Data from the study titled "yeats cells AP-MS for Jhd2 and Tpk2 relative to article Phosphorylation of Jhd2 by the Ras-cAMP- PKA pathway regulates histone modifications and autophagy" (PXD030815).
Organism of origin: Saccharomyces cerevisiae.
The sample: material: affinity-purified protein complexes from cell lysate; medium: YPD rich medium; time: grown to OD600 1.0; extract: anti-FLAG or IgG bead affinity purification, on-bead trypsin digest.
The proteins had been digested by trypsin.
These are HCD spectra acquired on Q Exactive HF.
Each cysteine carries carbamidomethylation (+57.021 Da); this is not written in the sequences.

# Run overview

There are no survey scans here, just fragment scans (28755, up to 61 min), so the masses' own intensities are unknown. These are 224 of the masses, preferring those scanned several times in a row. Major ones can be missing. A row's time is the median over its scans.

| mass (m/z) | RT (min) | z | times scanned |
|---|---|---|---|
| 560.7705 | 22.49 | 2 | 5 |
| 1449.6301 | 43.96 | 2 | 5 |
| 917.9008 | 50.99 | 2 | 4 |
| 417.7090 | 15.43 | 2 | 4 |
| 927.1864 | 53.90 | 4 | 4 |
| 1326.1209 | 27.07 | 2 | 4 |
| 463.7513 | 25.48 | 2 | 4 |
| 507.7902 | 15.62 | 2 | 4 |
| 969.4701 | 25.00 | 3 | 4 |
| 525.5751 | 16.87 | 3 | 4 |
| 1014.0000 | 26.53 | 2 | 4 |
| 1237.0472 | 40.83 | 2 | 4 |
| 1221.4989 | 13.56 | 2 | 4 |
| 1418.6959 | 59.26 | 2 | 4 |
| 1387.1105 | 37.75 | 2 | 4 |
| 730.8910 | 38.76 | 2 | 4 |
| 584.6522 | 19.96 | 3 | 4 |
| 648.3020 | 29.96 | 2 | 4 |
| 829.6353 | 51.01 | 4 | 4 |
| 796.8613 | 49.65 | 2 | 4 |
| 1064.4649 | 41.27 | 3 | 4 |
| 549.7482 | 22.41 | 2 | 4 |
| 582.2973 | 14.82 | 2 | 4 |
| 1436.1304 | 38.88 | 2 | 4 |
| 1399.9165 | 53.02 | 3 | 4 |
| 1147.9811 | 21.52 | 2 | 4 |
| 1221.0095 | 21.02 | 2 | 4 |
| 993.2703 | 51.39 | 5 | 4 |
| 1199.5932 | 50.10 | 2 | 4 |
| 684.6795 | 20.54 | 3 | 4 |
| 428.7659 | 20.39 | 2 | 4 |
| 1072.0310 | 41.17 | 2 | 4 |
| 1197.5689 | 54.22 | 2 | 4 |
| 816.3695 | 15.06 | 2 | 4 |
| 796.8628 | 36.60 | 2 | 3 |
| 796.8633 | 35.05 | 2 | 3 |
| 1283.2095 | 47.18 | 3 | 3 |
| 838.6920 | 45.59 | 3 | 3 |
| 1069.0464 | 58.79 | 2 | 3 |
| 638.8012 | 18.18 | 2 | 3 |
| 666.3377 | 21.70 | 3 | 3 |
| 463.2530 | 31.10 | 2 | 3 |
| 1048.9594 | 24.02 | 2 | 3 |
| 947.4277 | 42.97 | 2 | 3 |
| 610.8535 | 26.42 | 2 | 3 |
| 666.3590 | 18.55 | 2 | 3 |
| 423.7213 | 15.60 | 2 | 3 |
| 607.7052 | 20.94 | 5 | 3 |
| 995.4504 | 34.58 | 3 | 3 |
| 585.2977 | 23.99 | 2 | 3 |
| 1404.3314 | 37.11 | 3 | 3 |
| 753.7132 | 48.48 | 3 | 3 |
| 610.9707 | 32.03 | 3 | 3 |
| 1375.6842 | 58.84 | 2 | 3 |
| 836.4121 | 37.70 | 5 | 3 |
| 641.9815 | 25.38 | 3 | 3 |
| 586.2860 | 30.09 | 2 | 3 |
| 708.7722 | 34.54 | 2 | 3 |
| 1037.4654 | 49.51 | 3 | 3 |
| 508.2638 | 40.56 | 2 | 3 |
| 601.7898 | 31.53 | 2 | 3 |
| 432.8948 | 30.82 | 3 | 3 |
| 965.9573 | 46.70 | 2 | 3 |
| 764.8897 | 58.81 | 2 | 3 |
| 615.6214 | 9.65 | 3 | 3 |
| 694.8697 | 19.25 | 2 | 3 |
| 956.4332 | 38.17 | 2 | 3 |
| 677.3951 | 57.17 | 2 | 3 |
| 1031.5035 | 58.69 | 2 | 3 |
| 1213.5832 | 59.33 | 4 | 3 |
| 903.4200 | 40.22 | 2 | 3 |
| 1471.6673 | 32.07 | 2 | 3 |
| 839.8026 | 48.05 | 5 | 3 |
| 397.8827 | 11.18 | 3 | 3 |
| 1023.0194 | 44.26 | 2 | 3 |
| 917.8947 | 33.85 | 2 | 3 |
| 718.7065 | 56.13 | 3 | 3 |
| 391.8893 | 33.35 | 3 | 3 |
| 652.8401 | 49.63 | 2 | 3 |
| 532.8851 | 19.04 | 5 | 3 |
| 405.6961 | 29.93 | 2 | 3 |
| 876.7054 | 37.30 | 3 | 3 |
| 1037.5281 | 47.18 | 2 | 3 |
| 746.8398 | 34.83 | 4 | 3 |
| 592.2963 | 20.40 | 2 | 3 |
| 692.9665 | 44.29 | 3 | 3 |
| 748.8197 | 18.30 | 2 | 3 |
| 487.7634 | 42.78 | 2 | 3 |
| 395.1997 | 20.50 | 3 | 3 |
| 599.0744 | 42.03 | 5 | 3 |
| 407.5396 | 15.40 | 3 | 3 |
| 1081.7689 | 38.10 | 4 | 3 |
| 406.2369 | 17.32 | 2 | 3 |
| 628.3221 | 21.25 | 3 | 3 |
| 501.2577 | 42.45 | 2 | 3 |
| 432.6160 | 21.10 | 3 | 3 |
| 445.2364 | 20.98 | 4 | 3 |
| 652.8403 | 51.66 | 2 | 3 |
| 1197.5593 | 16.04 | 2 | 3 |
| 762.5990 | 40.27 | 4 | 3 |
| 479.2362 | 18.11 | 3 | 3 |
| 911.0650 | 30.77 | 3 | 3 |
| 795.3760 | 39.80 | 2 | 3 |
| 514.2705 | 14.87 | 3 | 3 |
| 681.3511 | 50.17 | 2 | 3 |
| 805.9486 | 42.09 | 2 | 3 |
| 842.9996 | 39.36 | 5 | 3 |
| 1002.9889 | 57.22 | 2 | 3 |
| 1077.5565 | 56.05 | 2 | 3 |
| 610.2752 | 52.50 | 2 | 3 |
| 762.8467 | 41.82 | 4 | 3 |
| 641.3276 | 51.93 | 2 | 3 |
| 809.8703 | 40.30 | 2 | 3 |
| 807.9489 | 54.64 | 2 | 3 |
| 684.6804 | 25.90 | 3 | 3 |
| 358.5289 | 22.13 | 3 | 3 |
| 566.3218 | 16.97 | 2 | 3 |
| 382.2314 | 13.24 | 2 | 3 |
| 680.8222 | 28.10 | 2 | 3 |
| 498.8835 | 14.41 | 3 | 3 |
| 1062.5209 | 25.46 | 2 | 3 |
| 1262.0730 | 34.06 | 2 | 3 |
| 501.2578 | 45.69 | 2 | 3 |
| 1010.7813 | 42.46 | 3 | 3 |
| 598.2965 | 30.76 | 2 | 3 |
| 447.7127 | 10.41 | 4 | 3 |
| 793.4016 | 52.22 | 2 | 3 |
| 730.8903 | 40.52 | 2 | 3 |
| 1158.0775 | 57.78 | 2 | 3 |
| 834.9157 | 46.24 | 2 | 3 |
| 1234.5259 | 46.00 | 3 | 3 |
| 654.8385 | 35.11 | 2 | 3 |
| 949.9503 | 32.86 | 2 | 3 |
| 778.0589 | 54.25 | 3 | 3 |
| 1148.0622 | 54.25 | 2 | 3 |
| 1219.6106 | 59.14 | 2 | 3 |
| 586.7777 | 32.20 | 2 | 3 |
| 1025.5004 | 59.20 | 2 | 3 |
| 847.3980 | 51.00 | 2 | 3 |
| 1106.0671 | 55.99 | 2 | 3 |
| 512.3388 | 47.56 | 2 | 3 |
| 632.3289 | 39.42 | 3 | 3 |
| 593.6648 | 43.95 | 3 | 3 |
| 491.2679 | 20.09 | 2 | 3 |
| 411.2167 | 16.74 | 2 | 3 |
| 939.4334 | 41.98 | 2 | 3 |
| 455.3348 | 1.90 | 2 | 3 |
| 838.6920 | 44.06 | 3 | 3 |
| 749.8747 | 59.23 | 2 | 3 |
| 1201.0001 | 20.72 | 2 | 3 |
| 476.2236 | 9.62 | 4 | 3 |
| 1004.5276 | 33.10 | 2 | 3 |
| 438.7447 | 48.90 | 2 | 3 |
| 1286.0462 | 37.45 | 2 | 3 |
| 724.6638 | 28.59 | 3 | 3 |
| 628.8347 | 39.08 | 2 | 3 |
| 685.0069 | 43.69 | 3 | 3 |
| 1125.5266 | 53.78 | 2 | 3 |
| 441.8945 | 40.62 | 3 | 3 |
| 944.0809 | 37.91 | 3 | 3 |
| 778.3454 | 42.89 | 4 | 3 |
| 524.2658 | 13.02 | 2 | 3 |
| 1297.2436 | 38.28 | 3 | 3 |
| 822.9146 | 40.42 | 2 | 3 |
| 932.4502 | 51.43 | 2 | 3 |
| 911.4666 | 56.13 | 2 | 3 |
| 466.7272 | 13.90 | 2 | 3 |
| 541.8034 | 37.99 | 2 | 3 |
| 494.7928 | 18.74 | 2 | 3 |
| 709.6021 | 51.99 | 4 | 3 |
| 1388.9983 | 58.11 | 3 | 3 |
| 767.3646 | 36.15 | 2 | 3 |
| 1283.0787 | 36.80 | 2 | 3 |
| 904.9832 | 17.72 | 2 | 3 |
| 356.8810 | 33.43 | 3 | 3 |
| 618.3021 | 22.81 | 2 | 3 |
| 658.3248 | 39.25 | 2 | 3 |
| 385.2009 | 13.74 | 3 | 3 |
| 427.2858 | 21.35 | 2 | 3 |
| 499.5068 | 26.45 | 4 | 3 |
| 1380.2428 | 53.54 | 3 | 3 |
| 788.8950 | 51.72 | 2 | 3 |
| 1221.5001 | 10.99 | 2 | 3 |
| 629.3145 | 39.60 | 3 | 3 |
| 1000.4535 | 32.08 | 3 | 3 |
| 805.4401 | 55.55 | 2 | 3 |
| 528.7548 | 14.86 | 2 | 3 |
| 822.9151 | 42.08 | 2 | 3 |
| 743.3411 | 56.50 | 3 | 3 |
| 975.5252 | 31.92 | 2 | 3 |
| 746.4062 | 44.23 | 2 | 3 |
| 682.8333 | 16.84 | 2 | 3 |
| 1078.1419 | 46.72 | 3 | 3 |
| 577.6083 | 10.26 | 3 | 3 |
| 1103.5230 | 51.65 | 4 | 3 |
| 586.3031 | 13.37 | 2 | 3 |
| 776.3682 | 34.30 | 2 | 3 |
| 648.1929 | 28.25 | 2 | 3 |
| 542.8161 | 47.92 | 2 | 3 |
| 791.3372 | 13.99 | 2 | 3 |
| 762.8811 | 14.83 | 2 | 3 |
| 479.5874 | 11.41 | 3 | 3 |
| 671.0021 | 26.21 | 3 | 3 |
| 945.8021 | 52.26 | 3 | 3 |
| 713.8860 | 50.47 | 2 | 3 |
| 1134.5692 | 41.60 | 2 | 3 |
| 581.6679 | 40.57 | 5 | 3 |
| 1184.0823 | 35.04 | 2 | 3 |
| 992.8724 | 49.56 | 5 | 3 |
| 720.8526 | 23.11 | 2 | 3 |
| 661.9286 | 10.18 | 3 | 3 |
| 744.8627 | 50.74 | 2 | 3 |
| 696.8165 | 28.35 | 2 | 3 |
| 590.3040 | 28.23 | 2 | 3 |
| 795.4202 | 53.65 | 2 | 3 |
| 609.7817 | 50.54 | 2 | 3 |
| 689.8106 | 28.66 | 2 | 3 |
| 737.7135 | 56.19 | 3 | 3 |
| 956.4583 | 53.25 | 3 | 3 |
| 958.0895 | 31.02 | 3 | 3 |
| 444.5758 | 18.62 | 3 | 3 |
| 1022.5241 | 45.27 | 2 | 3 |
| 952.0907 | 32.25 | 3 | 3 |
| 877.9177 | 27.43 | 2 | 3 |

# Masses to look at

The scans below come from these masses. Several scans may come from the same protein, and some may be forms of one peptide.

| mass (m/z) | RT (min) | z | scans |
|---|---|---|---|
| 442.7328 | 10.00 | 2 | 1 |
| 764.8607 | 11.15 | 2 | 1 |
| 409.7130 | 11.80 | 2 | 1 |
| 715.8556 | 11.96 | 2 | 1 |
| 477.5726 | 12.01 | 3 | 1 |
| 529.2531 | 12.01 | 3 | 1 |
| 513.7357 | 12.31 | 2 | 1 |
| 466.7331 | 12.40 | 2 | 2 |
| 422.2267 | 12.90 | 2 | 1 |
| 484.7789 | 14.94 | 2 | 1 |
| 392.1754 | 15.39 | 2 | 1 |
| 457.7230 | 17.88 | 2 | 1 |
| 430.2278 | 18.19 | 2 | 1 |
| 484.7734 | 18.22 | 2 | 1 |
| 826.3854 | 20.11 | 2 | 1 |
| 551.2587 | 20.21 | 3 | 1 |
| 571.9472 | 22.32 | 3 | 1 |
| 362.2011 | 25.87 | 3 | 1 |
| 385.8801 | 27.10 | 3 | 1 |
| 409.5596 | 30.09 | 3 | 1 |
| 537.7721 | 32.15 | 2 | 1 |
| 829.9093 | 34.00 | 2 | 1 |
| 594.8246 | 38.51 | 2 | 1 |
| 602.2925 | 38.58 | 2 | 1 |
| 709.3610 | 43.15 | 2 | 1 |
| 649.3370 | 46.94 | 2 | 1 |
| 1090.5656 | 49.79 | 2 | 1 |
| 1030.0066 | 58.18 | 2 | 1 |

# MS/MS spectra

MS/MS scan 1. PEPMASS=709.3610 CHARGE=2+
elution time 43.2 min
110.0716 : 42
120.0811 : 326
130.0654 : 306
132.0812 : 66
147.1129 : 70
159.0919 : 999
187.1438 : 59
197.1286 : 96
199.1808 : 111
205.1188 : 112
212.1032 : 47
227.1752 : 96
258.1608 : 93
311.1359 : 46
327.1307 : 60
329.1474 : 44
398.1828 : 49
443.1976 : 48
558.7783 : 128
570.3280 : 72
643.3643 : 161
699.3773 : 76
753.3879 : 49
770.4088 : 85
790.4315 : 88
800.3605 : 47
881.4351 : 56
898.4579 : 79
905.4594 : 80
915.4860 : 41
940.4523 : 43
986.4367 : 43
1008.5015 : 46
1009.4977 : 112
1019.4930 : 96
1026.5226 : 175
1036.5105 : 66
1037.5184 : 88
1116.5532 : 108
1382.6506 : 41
Peak assignments:
120.0811	imm. F
147.1129	y1
159.0919	imm. W
187.1438	a2
197.1286	b2-18
212.1032	internal PN
327.1307	internal PND
398.1828	internal PNW
558.7783	y9(2+)
643.3643	y5
790.4315	y6
905.4594	y7
1019.4930	y8
1116.5532	y9
Top hit: LTSPNDFPNWVK (prob. 0.99)

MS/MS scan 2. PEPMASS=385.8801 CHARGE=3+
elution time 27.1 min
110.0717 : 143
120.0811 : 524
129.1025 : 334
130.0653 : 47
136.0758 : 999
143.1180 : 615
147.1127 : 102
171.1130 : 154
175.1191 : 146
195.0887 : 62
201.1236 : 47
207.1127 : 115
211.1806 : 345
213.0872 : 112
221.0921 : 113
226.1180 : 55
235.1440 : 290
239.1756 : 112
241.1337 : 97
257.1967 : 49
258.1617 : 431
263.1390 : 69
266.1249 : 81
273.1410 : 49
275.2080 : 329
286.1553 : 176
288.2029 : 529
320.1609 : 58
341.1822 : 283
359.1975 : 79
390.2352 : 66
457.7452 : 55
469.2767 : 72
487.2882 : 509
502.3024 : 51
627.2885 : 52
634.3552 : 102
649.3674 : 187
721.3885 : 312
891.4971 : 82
Peak assignments:
110.0717	imm. H
120.0811	imm. F
175.1191	y1
266.1249	internal AGH
288.2029	y2
457.7452	y8(2+)
502.3024	y4
649.3674	y5
Top hit: AGIAGHFVDIR (prob. 0.99)

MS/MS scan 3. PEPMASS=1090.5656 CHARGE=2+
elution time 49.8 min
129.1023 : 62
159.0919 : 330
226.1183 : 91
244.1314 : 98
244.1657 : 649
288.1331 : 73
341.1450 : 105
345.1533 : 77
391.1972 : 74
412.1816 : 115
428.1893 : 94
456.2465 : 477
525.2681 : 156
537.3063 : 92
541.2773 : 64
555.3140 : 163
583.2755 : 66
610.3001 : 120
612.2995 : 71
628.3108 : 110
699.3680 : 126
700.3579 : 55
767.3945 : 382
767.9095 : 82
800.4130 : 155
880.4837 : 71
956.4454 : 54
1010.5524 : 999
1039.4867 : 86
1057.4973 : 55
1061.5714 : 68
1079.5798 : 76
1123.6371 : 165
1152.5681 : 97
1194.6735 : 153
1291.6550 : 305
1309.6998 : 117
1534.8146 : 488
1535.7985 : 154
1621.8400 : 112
Peak assignments:
129.1023	y1-18
159.0919	imm. W
226.1183	internal PQ
244.1314	internal GSV
244.1657	y2
288.1331	internal TW
341.1450	internal PQD
345.1533	internal TWG
412.1816	internal PQDA
456.2465	y4
525.2681	internal PQDAL
537.3063	y5-18
541.2773	b5-18
555.3140	y5
628.3108	b6-18
699.3680	y7
767.9095	y15(2+)
800.4130	y8
1010.5524	y10
1039.4867	b10-18
1057.4973	b10
1123.6371	y11
1152.5681	b11-18
1194.6735	y12
1309.6998	y13
1534.8146	y15
1621.8400	y16
Top hit: ITWGTSPQDALPITGSVPDPK (prob. 0.99)

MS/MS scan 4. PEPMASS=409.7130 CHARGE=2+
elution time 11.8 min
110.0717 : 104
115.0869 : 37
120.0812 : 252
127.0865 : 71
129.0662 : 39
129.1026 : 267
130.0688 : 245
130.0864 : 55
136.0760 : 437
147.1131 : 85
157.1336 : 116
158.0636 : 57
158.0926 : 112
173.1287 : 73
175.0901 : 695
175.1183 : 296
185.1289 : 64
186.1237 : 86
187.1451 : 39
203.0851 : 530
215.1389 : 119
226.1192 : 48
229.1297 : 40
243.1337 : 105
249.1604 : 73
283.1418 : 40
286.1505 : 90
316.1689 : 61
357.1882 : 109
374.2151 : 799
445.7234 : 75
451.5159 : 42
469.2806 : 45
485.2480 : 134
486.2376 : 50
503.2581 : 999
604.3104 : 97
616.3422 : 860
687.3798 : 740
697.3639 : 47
Peak assignments:
129.0662	internal AG
157.1336	internal AI-28
158.0926	y1-17
175.0901	a2
175.1183	y1
185.1289	internal AI
203.0851	b2
215.1389	internal IE-28
229.1297	y2-17
243.1337	internal IE
286.1505	y3-17
316.1689	b3
357.1882	y4-17
374.2151	y4
485.2480	y5-18
503.2581	y5
616.3422	y6
687.3798	y7
Top hit: MAIEAGAR (prob. 0.99)

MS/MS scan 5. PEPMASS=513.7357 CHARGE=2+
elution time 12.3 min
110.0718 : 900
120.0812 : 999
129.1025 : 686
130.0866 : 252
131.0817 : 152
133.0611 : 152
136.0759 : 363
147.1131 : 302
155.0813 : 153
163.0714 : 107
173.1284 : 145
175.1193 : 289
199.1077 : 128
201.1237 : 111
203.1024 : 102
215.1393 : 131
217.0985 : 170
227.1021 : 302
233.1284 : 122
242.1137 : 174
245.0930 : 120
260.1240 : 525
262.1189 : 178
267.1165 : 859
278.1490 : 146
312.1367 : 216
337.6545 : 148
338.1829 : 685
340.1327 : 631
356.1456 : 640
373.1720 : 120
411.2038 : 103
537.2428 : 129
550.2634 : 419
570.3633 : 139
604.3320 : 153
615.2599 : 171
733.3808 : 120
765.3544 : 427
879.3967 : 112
Peak assignments:
120.0812	imm. F
136.0759	imm. Y
175.1193	y1
245.0930	b2-17
262.1189	b2
338.1829	y2
550.2634	y4
765.3544	y6
879.3967	y7
Top hit: FNSQPDYR (prob. 0.99)

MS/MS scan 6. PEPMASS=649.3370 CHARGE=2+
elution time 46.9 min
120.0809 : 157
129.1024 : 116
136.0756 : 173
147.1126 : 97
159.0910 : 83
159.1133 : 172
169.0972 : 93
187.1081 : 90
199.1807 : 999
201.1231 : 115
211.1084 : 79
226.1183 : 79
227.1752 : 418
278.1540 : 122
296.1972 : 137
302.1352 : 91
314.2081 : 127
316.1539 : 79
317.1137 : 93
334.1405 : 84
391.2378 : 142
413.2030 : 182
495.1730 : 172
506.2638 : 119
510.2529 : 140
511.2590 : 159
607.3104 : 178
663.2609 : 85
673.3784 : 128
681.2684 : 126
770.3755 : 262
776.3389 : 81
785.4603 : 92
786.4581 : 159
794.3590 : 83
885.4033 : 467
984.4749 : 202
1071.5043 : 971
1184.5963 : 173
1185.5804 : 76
Peak assignments:
129.1024	y1-18
136.0756	imm. Y
147.1126	y1
159.1133	internal SV-28
169.0972	internal SV-18
187.1081	internal SV
199.1807	a2
201.1231	internal LS
227.1752	b2
278.1540	y2
296.1972	b3-18
302.1352	internal SVD
314.2081	b3
391.2378	y3
495.1730	internal DYTD
506.2638	y4
607.3104	y5
770.3755	y6
885.4033	y7
984.4749	y8
1071.5043	y9
1184.5963	y10
Top hit: ILSVDYTDIMK (prob. 0.99)

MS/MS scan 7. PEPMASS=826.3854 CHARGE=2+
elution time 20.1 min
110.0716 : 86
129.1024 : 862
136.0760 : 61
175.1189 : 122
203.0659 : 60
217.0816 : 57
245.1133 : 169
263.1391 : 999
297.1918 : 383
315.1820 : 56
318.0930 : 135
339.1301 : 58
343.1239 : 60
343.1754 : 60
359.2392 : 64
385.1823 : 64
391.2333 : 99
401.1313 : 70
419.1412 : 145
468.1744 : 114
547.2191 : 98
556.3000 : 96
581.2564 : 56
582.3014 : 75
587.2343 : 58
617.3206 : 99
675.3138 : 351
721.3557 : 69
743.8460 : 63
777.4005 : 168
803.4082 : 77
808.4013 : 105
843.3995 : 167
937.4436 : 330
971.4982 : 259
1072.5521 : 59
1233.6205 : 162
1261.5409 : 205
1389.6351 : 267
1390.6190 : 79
Peak assignments:
203.0659	b2
217.0816	internal DT
263.1391	y2
297.1918	internal PAK
318.0930	b3
391.2333	y3
401.1313	b4-18
419.1412	b4
547.2191	internal PSSSGM
587.2343	b6
617.3206	y12(2+)
743.8460	b15(2+)
937.4436	y9
1233.6205	y12
1261.5409	b13
1389.6351	b14
Top hit: SDDTPAKPSSSGMKPF (prob. 0.99)

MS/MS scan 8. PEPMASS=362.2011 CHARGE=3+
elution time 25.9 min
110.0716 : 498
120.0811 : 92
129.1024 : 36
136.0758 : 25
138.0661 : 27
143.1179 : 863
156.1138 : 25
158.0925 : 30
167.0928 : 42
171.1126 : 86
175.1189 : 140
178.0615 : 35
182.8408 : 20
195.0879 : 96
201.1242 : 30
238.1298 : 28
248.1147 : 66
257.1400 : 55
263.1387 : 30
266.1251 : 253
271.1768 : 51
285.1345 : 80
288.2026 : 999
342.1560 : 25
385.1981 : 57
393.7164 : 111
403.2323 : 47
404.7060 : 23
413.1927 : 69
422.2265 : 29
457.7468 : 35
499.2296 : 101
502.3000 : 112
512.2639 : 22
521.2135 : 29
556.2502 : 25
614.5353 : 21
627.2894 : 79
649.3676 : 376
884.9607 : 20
Compared with scan 2, the neutral mass is about 71.04 Da lighter. Recurring here: that scan's y1, y2, y4, y5 and y8(2+).
Peak assignments:
110.0716	imm. H
120.0811	imm. F
143.1179	a2
158.0925	y1-17
167.0928	internal GH-28
171.1126	b2
175.1189	y1
195.0879	internal GH
257.1400	internal HF-28
266.1251	internal AGH
271.1768	y2-17
285.1345	internal HF
288.2026	y2
342.1560	internal GHF
393.7164	y6(2+)
403.2323	y3
413.1927	internal AGHF
422.2265	y7(2+)
457.7468	y8(2+)
499.2296	internal HFVD
502.3000	y4
649.3676	y5
Top hit: GIAGHFVDIR (prob. 0.99)

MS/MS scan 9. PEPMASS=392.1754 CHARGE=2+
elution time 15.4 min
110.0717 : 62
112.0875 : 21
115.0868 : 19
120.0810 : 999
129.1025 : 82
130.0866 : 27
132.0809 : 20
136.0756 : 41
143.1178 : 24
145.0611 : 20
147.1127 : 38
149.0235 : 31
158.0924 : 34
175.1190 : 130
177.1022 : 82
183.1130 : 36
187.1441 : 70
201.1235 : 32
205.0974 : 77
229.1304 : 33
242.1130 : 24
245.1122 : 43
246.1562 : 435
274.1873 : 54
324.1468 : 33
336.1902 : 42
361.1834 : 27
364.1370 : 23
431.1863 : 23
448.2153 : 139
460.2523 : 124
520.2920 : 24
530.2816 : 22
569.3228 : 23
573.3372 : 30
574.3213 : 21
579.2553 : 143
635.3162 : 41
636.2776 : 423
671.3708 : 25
Peak assignments:
112.0875	imm. R-17
120.0810	imm. F
158.0924	y1-17
175.1190	y1
177.1022	a2
205.0974	b2
229.1304	y2-17
246.1562	y2
361.1834	y3
431.1863	y4-17
448.2153	y4
579.2553	y5
636.2776	y6
Top hit: FGMSDAR (prob. 0.99)

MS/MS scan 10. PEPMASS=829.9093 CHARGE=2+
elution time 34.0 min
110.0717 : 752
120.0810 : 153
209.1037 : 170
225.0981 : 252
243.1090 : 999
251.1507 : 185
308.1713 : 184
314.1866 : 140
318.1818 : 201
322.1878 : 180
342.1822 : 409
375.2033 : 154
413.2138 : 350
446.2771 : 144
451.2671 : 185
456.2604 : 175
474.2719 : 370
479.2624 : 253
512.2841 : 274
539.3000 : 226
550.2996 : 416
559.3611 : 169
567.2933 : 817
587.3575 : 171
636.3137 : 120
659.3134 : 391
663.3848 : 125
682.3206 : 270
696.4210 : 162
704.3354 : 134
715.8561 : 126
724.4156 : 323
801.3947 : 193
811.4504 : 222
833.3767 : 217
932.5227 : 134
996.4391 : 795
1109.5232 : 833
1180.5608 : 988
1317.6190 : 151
Peak assignments:
110.0717	imm. H
209.1037	internal HA
251.1507	internal IH
322.1878	internal IHA
451.2671	a4
479.2624	b4
550.2996	b5
659.3134	y11(2+)
663.3848	b6
704.3354	y6
715.8561	y12(2+)
833.3767	y7
996.4391	y8
1109.5232	y9
1180.5608	y10
1317.6190	y11
Top hit: LDIHAIYEEQQGSR (prob. 0.99)

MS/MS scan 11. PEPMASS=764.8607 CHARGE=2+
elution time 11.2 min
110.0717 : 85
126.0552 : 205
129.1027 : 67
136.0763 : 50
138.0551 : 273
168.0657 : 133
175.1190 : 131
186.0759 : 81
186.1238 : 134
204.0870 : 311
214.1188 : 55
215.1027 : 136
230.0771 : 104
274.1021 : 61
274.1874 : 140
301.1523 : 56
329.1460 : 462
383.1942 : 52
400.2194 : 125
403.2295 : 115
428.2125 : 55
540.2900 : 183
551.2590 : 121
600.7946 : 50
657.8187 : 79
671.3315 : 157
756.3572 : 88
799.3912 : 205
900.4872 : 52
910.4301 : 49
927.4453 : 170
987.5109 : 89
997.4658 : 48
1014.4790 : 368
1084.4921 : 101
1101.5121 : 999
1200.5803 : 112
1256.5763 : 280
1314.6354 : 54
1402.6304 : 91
Peak assignments:
110.0717	imm. H
175.1190	y1
186.1238	internal NV-28
214.1188	internal NV
215.1027	b2
230.0771	internal DN
274.1874	y2
301.1523	a3
329.1460	b3
400.2194	a4
403.2295	y3
428.2125	b4
540.2900	y4
551.2590	y9(2+)
600.7946	y10(2+)
657.8187	y11(2+)
671.3315	y5
756.3572	prec-17(2+)
799.3912	y6
927.4453	y7
1014.4790	y8
1084.4921	y9-17
1101.5121	y9
1200.5803	y10
1314.6354	y11
Top hit: VDNVSSQQMHEVR (prob. 0.99)

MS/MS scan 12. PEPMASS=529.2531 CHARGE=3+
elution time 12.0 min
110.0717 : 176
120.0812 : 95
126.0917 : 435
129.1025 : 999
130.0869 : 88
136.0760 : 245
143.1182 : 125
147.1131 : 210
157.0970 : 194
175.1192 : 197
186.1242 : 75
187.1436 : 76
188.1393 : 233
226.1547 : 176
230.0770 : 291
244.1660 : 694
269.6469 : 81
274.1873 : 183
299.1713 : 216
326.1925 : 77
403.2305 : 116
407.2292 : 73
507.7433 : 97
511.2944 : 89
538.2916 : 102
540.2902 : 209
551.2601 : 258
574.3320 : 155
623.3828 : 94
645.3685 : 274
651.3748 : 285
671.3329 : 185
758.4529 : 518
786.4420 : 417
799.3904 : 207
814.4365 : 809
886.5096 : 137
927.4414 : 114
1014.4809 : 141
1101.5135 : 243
Compared with scan 11, this peptide measures about 57.03 Da heavier. Recurring here: scan 11's y3, y4, y5, y6, y7, y8, y9 and y9(2+).
Peak assignments:
110.0717	imm. H
129.1025	a2
157.0970	b2
175.1192	y1
274.1873	y2
403.2305	y3
507.7433	y8(2+)
540.2902	y4
551.2601	y9(2+)
671.3329	y5
799.3904	y6
927.4414	y7
1014.4809	y8
1101.5135	y9
Top hit: GVDNVSSQQMHEVR (prob. 0.99)

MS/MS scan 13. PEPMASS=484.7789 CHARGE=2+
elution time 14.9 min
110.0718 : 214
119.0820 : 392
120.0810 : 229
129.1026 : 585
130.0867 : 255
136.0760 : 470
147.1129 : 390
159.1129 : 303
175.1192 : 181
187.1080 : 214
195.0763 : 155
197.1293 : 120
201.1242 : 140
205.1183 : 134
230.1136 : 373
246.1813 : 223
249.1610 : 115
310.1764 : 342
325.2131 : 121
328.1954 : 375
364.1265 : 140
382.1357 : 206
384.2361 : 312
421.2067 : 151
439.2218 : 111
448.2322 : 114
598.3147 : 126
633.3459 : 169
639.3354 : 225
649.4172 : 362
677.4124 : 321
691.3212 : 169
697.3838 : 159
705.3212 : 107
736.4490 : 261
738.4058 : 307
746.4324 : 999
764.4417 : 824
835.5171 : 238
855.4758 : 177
Peak assignments:
187.1080	y2-18
205.1183	y2
384.2361	b3
649.4172	a6
677.4124	b6
736.4490	a7
746.4324	b7-18
764.4417	b7
855.4758	y8
Top hit: INRPPVSVS (prob. 0.98)

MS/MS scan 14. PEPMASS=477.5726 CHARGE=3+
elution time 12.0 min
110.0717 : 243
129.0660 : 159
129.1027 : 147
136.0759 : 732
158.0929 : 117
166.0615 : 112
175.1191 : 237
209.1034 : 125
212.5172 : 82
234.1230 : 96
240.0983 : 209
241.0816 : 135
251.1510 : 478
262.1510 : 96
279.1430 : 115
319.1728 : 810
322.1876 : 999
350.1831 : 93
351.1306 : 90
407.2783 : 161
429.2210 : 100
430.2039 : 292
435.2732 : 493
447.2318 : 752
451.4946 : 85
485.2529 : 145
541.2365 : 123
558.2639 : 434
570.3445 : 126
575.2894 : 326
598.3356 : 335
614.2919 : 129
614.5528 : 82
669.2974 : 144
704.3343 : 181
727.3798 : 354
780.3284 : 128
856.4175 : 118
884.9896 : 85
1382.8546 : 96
Compared with scan 10, the neutral mass is about 228.11 Da lighter. Shared peaks include scan 10's y6. Moved by the same mass: scan 10's b4 to 251.1510 (b2 here), b5 to 322.1876 (b3 here), b6 to 435.2732 (b4 here).
Peak assignments:
110.0717	imm. H
136.0759	imm. Y
158.0929	y1-17
175.1191	y1
209.1034	internal HA
251.1510	b2
262.1510	y2
279.1430	y5-18(2+)
319.1728	y3
322.1876	b3
407.2783	a4
429.2210	y4-18
430.2039	y4-17
435.2732	b4
447.2318	y4
485.2529	internal HAIY
558.2639	y5-17
570.3445	a5
575.2894	y5
598.3356	b5
704.3343	y6
727.3798	b6
856.4175	b7
Top hit: IHAIYEEQQGSR (prob. 0.99)

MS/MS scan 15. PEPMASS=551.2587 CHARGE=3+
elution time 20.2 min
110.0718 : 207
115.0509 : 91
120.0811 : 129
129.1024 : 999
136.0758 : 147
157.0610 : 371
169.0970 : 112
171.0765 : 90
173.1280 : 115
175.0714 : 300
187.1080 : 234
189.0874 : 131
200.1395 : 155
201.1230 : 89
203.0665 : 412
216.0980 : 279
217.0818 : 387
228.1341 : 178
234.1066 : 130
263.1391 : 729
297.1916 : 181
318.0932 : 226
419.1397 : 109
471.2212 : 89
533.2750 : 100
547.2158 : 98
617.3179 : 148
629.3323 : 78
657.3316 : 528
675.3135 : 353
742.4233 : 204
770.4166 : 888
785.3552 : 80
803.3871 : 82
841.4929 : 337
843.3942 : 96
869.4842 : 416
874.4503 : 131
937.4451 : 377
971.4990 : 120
Same neutral mass as scan 7, in a different charge state and at about the same time. Shared peaks include that scan's b2, b3, b4, y2, y9 and y12(2+).
Peak assignments:
120.0811	imm. F
175.0714	a2
203.0665	b2
263.1391	y2
297.1916	internal PAK
318.0932	b3
419.1397	b4
533.2750	y10(2+)
547.2158	internal PSSSGM
617.3179	y12(2+)
937.4451	y9
Top hit: SDDTPAKPSSSGMKPF (prob. 0.90)

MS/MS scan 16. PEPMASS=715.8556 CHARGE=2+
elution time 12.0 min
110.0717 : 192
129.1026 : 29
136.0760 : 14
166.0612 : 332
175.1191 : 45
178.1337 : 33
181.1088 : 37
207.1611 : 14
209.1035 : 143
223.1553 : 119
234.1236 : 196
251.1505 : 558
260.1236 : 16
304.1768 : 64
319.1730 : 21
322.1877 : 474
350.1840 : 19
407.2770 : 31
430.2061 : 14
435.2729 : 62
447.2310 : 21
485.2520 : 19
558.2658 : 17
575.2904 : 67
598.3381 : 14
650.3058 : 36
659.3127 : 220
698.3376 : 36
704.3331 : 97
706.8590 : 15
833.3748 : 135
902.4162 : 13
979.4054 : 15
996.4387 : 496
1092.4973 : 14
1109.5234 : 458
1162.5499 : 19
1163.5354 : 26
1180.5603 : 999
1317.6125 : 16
The same neutral mass as scan 14, at another charge and at about the same time. Recurring here: scan 14's b3, b4, b5, y1, y3, y4, y5 and y6.
Peak assignments:
110.0717	imm. H
136.0760	imm. Y
175.1191	y1
181.1088	internal HA-28
209.1035	internal HA
223.1553	a2
251.1505	b2
304.1768	b3-18
319.1730	y3
322.1877	b3
407.2770	a4
430.2061	y4-17
435.2729	b4
447.2310	y4
485.2520	internal HAIY
558.2658	y5-17
575.2904	y5
598.3381	b5
650.3058	y11-18(2+)
659.3127	y11(2+)
704.3331	y6
833.3748	y7
979.4054	y8-17
996.4387	y8
1092.4973	y9-17
1109.5234	y9
1162.5499	y10-18
1163.5354	y10-17
1180.5603	y10
1317.6125	y11
Top hit: IHAIYEEQQGSR (prob. 0.99)

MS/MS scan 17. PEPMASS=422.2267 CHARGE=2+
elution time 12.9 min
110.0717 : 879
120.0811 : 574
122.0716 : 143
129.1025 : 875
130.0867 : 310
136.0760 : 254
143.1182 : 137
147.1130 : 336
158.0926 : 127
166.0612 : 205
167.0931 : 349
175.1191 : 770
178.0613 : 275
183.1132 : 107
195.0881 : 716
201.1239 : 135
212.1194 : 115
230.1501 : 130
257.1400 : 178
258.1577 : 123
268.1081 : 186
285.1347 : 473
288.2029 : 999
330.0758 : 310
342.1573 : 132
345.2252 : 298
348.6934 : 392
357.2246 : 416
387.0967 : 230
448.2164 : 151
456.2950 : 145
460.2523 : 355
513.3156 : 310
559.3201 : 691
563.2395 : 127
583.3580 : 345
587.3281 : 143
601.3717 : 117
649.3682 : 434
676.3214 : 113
Against scan 8, this peptide measures about 241.14 Da lighter. Recurring here: scan 8's y1, y2 and y5.
Peak assignments:
110.0717	imm. H
120.0811	imm. F
158.0926	y1-17
167.0931	a2
175.1191	y1
195.0881	b2
288.2029	y2
342.1573	b3
649.3682	y5
Top hit: GHFVDIR (prob. 0.90)

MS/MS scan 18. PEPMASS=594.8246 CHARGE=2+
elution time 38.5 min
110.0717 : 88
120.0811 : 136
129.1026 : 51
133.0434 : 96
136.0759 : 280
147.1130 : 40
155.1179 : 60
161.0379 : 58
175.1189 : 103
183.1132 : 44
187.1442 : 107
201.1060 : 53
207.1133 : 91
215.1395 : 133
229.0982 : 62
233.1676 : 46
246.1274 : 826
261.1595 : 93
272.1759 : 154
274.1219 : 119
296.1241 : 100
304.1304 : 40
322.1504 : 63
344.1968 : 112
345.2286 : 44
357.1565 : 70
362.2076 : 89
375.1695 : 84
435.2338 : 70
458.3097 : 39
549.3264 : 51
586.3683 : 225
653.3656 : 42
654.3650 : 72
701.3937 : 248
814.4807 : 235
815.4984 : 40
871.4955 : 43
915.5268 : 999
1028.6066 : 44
Peak assignments:
133.0434	a1
175.1189	y1
187.1442	internal IT-28
215.1395	internal IT
246.1274	a2
274.1219	b2
345.2286	y3
357.1565	b3-18
375.1695	b3
458.3097	y4
586.3683	y5
701.3937	y6
814.4807	y7
915.5268	y8
1028.6066	y9
Top hit: CITLDQLAVR (prob. 0.99)

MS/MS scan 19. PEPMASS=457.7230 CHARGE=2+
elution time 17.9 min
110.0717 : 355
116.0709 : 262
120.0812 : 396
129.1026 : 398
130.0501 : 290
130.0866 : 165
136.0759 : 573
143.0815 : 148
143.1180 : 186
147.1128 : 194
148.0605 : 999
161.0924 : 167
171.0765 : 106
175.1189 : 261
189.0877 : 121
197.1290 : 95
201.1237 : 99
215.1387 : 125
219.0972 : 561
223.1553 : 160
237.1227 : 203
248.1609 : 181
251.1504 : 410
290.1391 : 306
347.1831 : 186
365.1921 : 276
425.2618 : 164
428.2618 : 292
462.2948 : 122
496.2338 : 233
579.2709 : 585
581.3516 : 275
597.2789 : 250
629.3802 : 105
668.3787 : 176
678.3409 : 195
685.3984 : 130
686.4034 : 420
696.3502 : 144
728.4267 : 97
Peak assignments:
110.0717	imm. H
130.0501	y1-18
148.0605	y1
201.1237	internal TV
219.0972	y2
223.1553	a2
251.1504	b2
290.1391	b5-18(2+)
347.1831	b3-18
365.1921	b3
496.2338	b4
579.2709	b5-18
597.2789	b5
678.3409	b6-18
696.3502	b6
Top hit: HLNMTVAE (prob. 0.99)

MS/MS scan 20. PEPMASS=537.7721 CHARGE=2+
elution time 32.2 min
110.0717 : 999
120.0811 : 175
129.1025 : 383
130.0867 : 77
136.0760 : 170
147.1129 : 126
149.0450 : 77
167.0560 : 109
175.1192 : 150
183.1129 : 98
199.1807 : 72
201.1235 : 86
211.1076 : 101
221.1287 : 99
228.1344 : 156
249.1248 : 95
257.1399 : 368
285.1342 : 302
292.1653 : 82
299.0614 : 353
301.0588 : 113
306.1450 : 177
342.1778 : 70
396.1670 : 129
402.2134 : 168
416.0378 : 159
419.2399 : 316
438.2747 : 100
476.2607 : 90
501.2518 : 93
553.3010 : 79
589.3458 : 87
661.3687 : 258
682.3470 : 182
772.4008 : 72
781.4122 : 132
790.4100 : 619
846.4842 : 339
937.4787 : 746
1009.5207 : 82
Peak assignments:
110.0717	imm. H
120.0811	imm. F
175.1192	y1
257.1399	a2
285.1342	b2
396.1670	b3-18
402.2134	y3-17
419.2399	y3
661.3687	y5
772.4008	y6-18
790.4100	y6
937.4787	y7
Top hit: HFEIEPFR (prob. 0.99)

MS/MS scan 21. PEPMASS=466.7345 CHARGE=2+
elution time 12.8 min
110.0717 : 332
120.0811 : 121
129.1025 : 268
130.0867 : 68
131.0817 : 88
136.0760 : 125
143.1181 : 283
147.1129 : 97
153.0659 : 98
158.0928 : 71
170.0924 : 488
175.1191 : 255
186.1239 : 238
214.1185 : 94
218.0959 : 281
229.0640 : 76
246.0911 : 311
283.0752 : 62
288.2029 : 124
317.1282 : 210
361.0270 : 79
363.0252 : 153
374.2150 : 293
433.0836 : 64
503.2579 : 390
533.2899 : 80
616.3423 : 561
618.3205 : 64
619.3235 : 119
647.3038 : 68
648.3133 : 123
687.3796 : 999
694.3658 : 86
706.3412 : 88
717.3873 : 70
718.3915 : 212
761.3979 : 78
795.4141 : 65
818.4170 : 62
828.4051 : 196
Against scan 4, this peptide measures about 114.04 Da heavier. Recurring here: scan 4's y1, y4, y5, y6 and y7. Moved by the same mass: that scan's b2 to 317.1282 (b3 here).
Peak assignments:
158.0928	y1-17
175.1191	y1
218.0959	a2
229.0640	b2-17
246.0911	b2
317.1282	b3
374.2150	y4
503.2579	y5
616.3423	y6
687.3796	y7
818.4170	y8
Top hit: NMAIEAGAR (prob. 0.99)

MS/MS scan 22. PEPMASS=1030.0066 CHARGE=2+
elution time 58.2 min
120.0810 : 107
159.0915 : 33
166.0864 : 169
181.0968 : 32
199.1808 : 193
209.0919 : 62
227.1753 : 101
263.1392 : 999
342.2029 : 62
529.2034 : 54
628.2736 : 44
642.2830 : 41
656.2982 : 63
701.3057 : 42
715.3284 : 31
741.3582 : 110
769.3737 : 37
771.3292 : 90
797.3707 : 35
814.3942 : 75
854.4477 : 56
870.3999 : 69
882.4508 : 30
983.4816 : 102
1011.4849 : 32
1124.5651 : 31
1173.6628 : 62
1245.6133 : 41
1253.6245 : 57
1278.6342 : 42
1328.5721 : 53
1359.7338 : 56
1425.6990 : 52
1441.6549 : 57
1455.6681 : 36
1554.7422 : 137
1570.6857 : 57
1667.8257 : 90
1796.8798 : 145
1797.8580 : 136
Peak assignments:
120.0810	imm. F
166.0864	y1
199.1808	a2
227.1753	b2
263.1392	y2
342.2029	b3
529.2034	internal DHFE
715.3284	b7
797.3707	b8-17
814.3942	b8
1245.6133	y10
1278.6342	b12
1425.6990	b13
1554.7422	b14
1667.8257	b15
1796.8798	b16
Top hit: ILDSDGNVLVDHFEIEPF (prob. 0.99)

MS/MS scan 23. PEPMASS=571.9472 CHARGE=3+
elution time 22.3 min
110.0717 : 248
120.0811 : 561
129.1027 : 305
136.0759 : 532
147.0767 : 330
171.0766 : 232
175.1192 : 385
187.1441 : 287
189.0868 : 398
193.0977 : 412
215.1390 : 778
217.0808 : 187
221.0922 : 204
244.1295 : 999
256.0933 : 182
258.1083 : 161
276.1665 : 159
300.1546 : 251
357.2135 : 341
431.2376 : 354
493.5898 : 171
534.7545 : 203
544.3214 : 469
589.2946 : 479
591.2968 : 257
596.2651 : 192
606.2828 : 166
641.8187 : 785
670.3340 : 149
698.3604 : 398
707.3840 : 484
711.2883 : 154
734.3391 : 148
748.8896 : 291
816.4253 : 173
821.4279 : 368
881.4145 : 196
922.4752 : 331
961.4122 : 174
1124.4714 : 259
Peak assignments:
110.0717	imm. H
175.1192	y1
534.7545	y9(2+)
589.2946	y5
670.3340	y12(2+)
816.4253	y7
Top hit: CTLATVDHNIPTESR (prob. 0.75)

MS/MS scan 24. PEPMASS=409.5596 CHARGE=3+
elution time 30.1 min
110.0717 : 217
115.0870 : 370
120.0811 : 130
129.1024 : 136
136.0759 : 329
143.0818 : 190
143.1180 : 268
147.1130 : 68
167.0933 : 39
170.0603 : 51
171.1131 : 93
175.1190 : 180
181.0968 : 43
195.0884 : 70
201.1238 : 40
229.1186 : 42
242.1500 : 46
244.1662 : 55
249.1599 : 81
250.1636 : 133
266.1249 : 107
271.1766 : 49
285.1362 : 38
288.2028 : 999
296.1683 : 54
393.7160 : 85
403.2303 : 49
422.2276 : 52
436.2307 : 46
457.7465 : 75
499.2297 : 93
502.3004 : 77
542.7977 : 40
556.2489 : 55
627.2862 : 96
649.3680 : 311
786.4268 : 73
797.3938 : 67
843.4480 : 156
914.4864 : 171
Relative to scan 2, this peptide measures about 71.04 Da heavier. Recurring here: that scan's y1, y2, y4, y5 and y8(2+).
Peak assignments:
110.0717	imm. H
115.0870	a2
120.0811	imm. F
143.0818	b2
143.1180	internal GI-28
167.0933	internal GH-28
171.1131	internal GI
175.1190	y1
195.0884	internal GH
201.1238	internal DI-28
229.1186	internal DI
242.1500	internal AGI
266.1249	internal AGH
271.1766	y2-17
285.1362	internal HF
288.2028	y2
393.7160	y6(2+)
403.2303	y3
422.2276	y7(2+)
457.7465	y8(2+)
499.2297	internal HFVD
502.3004	y4
542.7977	y10(2+)
649.3680	y5
786.4268	y6
843.4480	y7
914.4864	y8
Top hit: AAGIAGHFVDIR (prob. 0.99)

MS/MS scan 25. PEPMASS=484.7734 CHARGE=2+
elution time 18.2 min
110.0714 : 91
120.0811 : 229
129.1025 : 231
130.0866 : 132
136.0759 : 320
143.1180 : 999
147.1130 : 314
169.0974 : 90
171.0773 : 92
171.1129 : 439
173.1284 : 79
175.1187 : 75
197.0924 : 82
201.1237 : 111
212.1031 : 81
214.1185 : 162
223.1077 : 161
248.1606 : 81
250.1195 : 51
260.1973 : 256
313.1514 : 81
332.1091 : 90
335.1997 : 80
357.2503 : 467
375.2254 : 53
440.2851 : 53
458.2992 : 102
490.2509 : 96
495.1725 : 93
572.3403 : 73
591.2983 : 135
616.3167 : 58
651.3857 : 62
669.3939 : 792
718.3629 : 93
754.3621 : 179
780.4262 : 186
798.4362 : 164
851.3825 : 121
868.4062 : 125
Peak assignments:
129.1025	y1-18
130.0866	y1-17
143.1180	a2
147.1130	y1
171.1129	b2
212.1031	internal PN
260.1973	y2
313.1514	internal PNT
335.1997	y6(2+)
357.2503	y3
440.2851	y4-18
458.2992	y4
572.3403	y5
651.3857	y6-18
669.3939	y6
780.4262	y7-18
798.4362	y7
Top hit: GLEPNTPLK (prob. 0.99)

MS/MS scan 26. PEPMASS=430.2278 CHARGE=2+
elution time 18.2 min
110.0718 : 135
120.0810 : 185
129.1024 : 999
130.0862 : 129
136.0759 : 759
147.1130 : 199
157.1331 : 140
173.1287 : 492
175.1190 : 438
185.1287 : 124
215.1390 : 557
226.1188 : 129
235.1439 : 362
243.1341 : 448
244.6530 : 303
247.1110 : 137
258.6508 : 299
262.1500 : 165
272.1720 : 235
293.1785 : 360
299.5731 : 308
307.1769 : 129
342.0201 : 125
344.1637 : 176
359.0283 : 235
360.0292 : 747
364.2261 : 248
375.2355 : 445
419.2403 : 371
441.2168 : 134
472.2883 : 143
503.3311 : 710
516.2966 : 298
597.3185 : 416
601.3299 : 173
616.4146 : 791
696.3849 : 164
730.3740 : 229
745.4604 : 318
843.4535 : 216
Peak assignments:
136.0759	imm. Y
235.1439	a2
247.1110	y2
258.6508	b4(2+)
307.1769	b5(2+)
344.1637	y3
419.2403	b3
441.2168	y4
516.2966	b4
597.3185	y5
696.3849	y6
Top hit: YVRPPPM (prob. 0.98)

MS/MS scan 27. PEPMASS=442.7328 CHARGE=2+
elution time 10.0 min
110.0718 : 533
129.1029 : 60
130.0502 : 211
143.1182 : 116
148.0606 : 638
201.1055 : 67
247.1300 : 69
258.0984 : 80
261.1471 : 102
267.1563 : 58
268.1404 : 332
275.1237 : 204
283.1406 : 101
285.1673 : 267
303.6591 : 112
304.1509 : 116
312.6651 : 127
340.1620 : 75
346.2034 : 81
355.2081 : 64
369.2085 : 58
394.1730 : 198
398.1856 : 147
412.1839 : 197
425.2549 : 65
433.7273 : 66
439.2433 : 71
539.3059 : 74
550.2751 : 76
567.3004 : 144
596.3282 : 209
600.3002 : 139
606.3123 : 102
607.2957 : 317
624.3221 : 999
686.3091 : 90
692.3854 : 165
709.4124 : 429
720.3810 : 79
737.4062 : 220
Peak assignments:
130.0502	y1-18
148.0606	y1
261.1471	y2
267.1563	b2-18
268.1404	b2-17
283.1406	internal PGQ
285.1673	b2
303.6591	b6-18(2+)
304.1509	b6-17(2+)
312.6651	b6(2+)
340.1620	internal PGQG
369.2085	b7(2+)
433.7273	prec-18(2+)
439.2433	b4
539.3059	a5
550.2751	b5-17
567.3004	b5
596.3282	a6
600.3002	y6
606.3123	b6-18
607.2957	b6-17
624.3221	b6
709.4124	a7
720.3810	b7-17
737.4062	b7
Top hit: QRPGQGLE (prob. 0.98)

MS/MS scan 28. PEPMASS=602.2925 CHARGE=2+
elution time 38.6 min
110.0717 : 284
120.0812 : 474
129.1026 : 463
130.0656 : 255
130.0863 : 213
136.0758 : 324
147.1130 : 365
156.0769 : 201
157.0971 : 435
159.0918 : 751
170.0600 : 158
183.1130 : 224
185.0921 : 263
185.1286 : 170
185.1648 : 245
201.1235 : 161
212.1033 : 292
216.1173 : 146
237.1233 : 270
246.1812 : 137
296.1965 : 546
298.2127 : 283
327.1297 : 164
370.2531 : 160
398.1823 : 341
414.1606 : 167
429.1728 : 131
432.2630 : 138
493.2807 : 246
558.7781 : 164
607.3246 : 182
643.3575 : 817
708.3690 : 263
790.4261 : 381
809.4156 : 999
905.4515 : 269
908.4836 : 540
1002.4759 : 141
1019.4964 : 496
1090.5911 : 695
Against scan 1, the neutral mass is about 214.14 Da lighter. Recurring here: scan 1's y1, y5, y6, y7, y8 and y9(2+).
Peak assignments:
120.0812	imm. F
129.1026	y1-18
130.0863	y1-17
147.1130	y1
157.0971	a2
159.0918	imm. W
185.0921	b2
212.1033	internal PN
246.1812	y2
327.1297	internal PND
398.1823	internal PNW
414.1606	b4
432.2630	y3
558.7781	y9(2+)
643.3575	y5
790.4261	y6
905.4515	y7
1002.4759	y8-17
1019.4964	y8
Top hit: SPNDFPNWVK (prob. 0.99)

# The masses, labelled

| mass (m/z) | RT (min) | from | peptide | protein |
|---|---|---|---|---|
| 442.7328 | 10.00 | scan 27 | QRPGQGLE | - |
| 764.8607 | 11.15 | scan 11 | VDNVSSQQMHEVR | RPP0 |
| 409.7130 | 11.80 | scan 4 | MAIEAGAR | LEU1 |
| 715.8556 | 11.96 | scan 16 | IHAIYEEQQGSR | TY1A-DR6 (or a close relative) |
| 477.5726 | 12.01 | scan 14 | IHAIYEEQQGSR | TY1A-DR6 (or a close relative) |
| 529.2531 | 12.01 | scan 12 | GVDNVSSQQMHEVR | RPP0 |
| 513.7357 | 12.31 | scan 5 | FNSQPDYR | ILV5 |
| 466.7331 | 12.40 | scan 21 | NMAIEAGAR | LEU1 |
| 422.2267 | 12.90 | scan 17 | GHFVDIR | LEU1 |
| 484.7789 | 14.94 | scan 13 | INRPPVSVS | RPL18B |
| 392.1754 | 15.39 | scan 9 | FGMSDAR | LEU1 |
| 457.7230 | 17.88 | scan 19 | HLNMTVAE | TY1A-DR6 (or a close relative) |
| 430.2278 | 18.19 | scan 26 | YVRPPPM | TY1A-DR6 (or a close relative) |
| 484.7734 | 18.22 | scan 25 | GLEPNTPLK | LEU1 |
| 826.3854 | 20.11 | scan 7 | SDDTPAKPSSSGMKPF | LEU1 |
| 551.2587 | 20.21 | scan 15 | SDDTPAKPSSSGMKPF | LEU1 |
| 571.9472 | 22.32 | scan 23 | CTLATVDHNIPTESR (uncertain) | LEU1, if the peptide is right |
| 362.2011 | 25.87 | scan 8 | GIAGHFVDIR | LEU1 |
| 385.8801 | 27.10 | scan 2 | AGIAGHFVDIR | LEU1 |
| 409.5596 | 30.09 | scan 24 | AAGIAGHFVDIR | LEU1 |
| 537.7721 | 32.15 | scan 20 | HFEIEPFR | LEU1 |
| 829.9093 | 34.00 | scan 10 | LDIHAIYEEQQGSR | TY1A-DR6 (or a close relative) |
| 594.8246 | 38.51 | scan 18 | CITLDQLAVR | RPL18B |
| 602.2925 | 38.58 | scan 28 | SPNDFPNWVK | TY1A-DR6 (or a close relative) |
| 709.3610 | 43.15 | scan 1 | LTSPNDFPNWVK | TY1A-DR6 (or a close relative) |
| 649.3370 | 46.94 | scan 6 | ILSVDYTDIMK | TY1A-DR6 (or a close relative) |
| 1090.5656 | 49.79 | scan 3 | ITWGTSPQDALPITGSVPDPK | LEU1 |
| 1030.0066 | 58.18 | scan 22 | ILDSDGNVLVDHFEIEPF | LEU1 |

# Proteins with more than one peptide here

- Scans 1, 6, 10, 14, 16, 19, 26 and 28: 7 peptides of Transposon Ty1-DR6 Gag polyprotein (TY1A-DR6, P0CX70). These scans cover residues 168-186, 240-250, 331-338 and 341-354 of its 440 residues. Each could also come from a close relative.
- Scans 2, 3, 4, 7, 8, 9, 15, 17, 20, 21, 22, 24 and 25: 12 peptides of 3-isopropylmalate dehydratase (LEU1, P07264). These scans cover residues 111-117, 234-242, 301-321, 340-348, 466-477, 533-548 and 697-715 of its 779 residues. Scan 23 may belong here too.
- Scans 11 and 12: 2 peptides of Large ribosomal subunit protein uL10 (RPP0, P05317). These scans cover residues 29-42 of its 312 residues.
- Scans 13 and 18: 2 peptides of Large ribosomal subunit protein eL18B (RPL18B, P0CX50). These scans cover residues 57-65 and 121-130 of its 186 residues.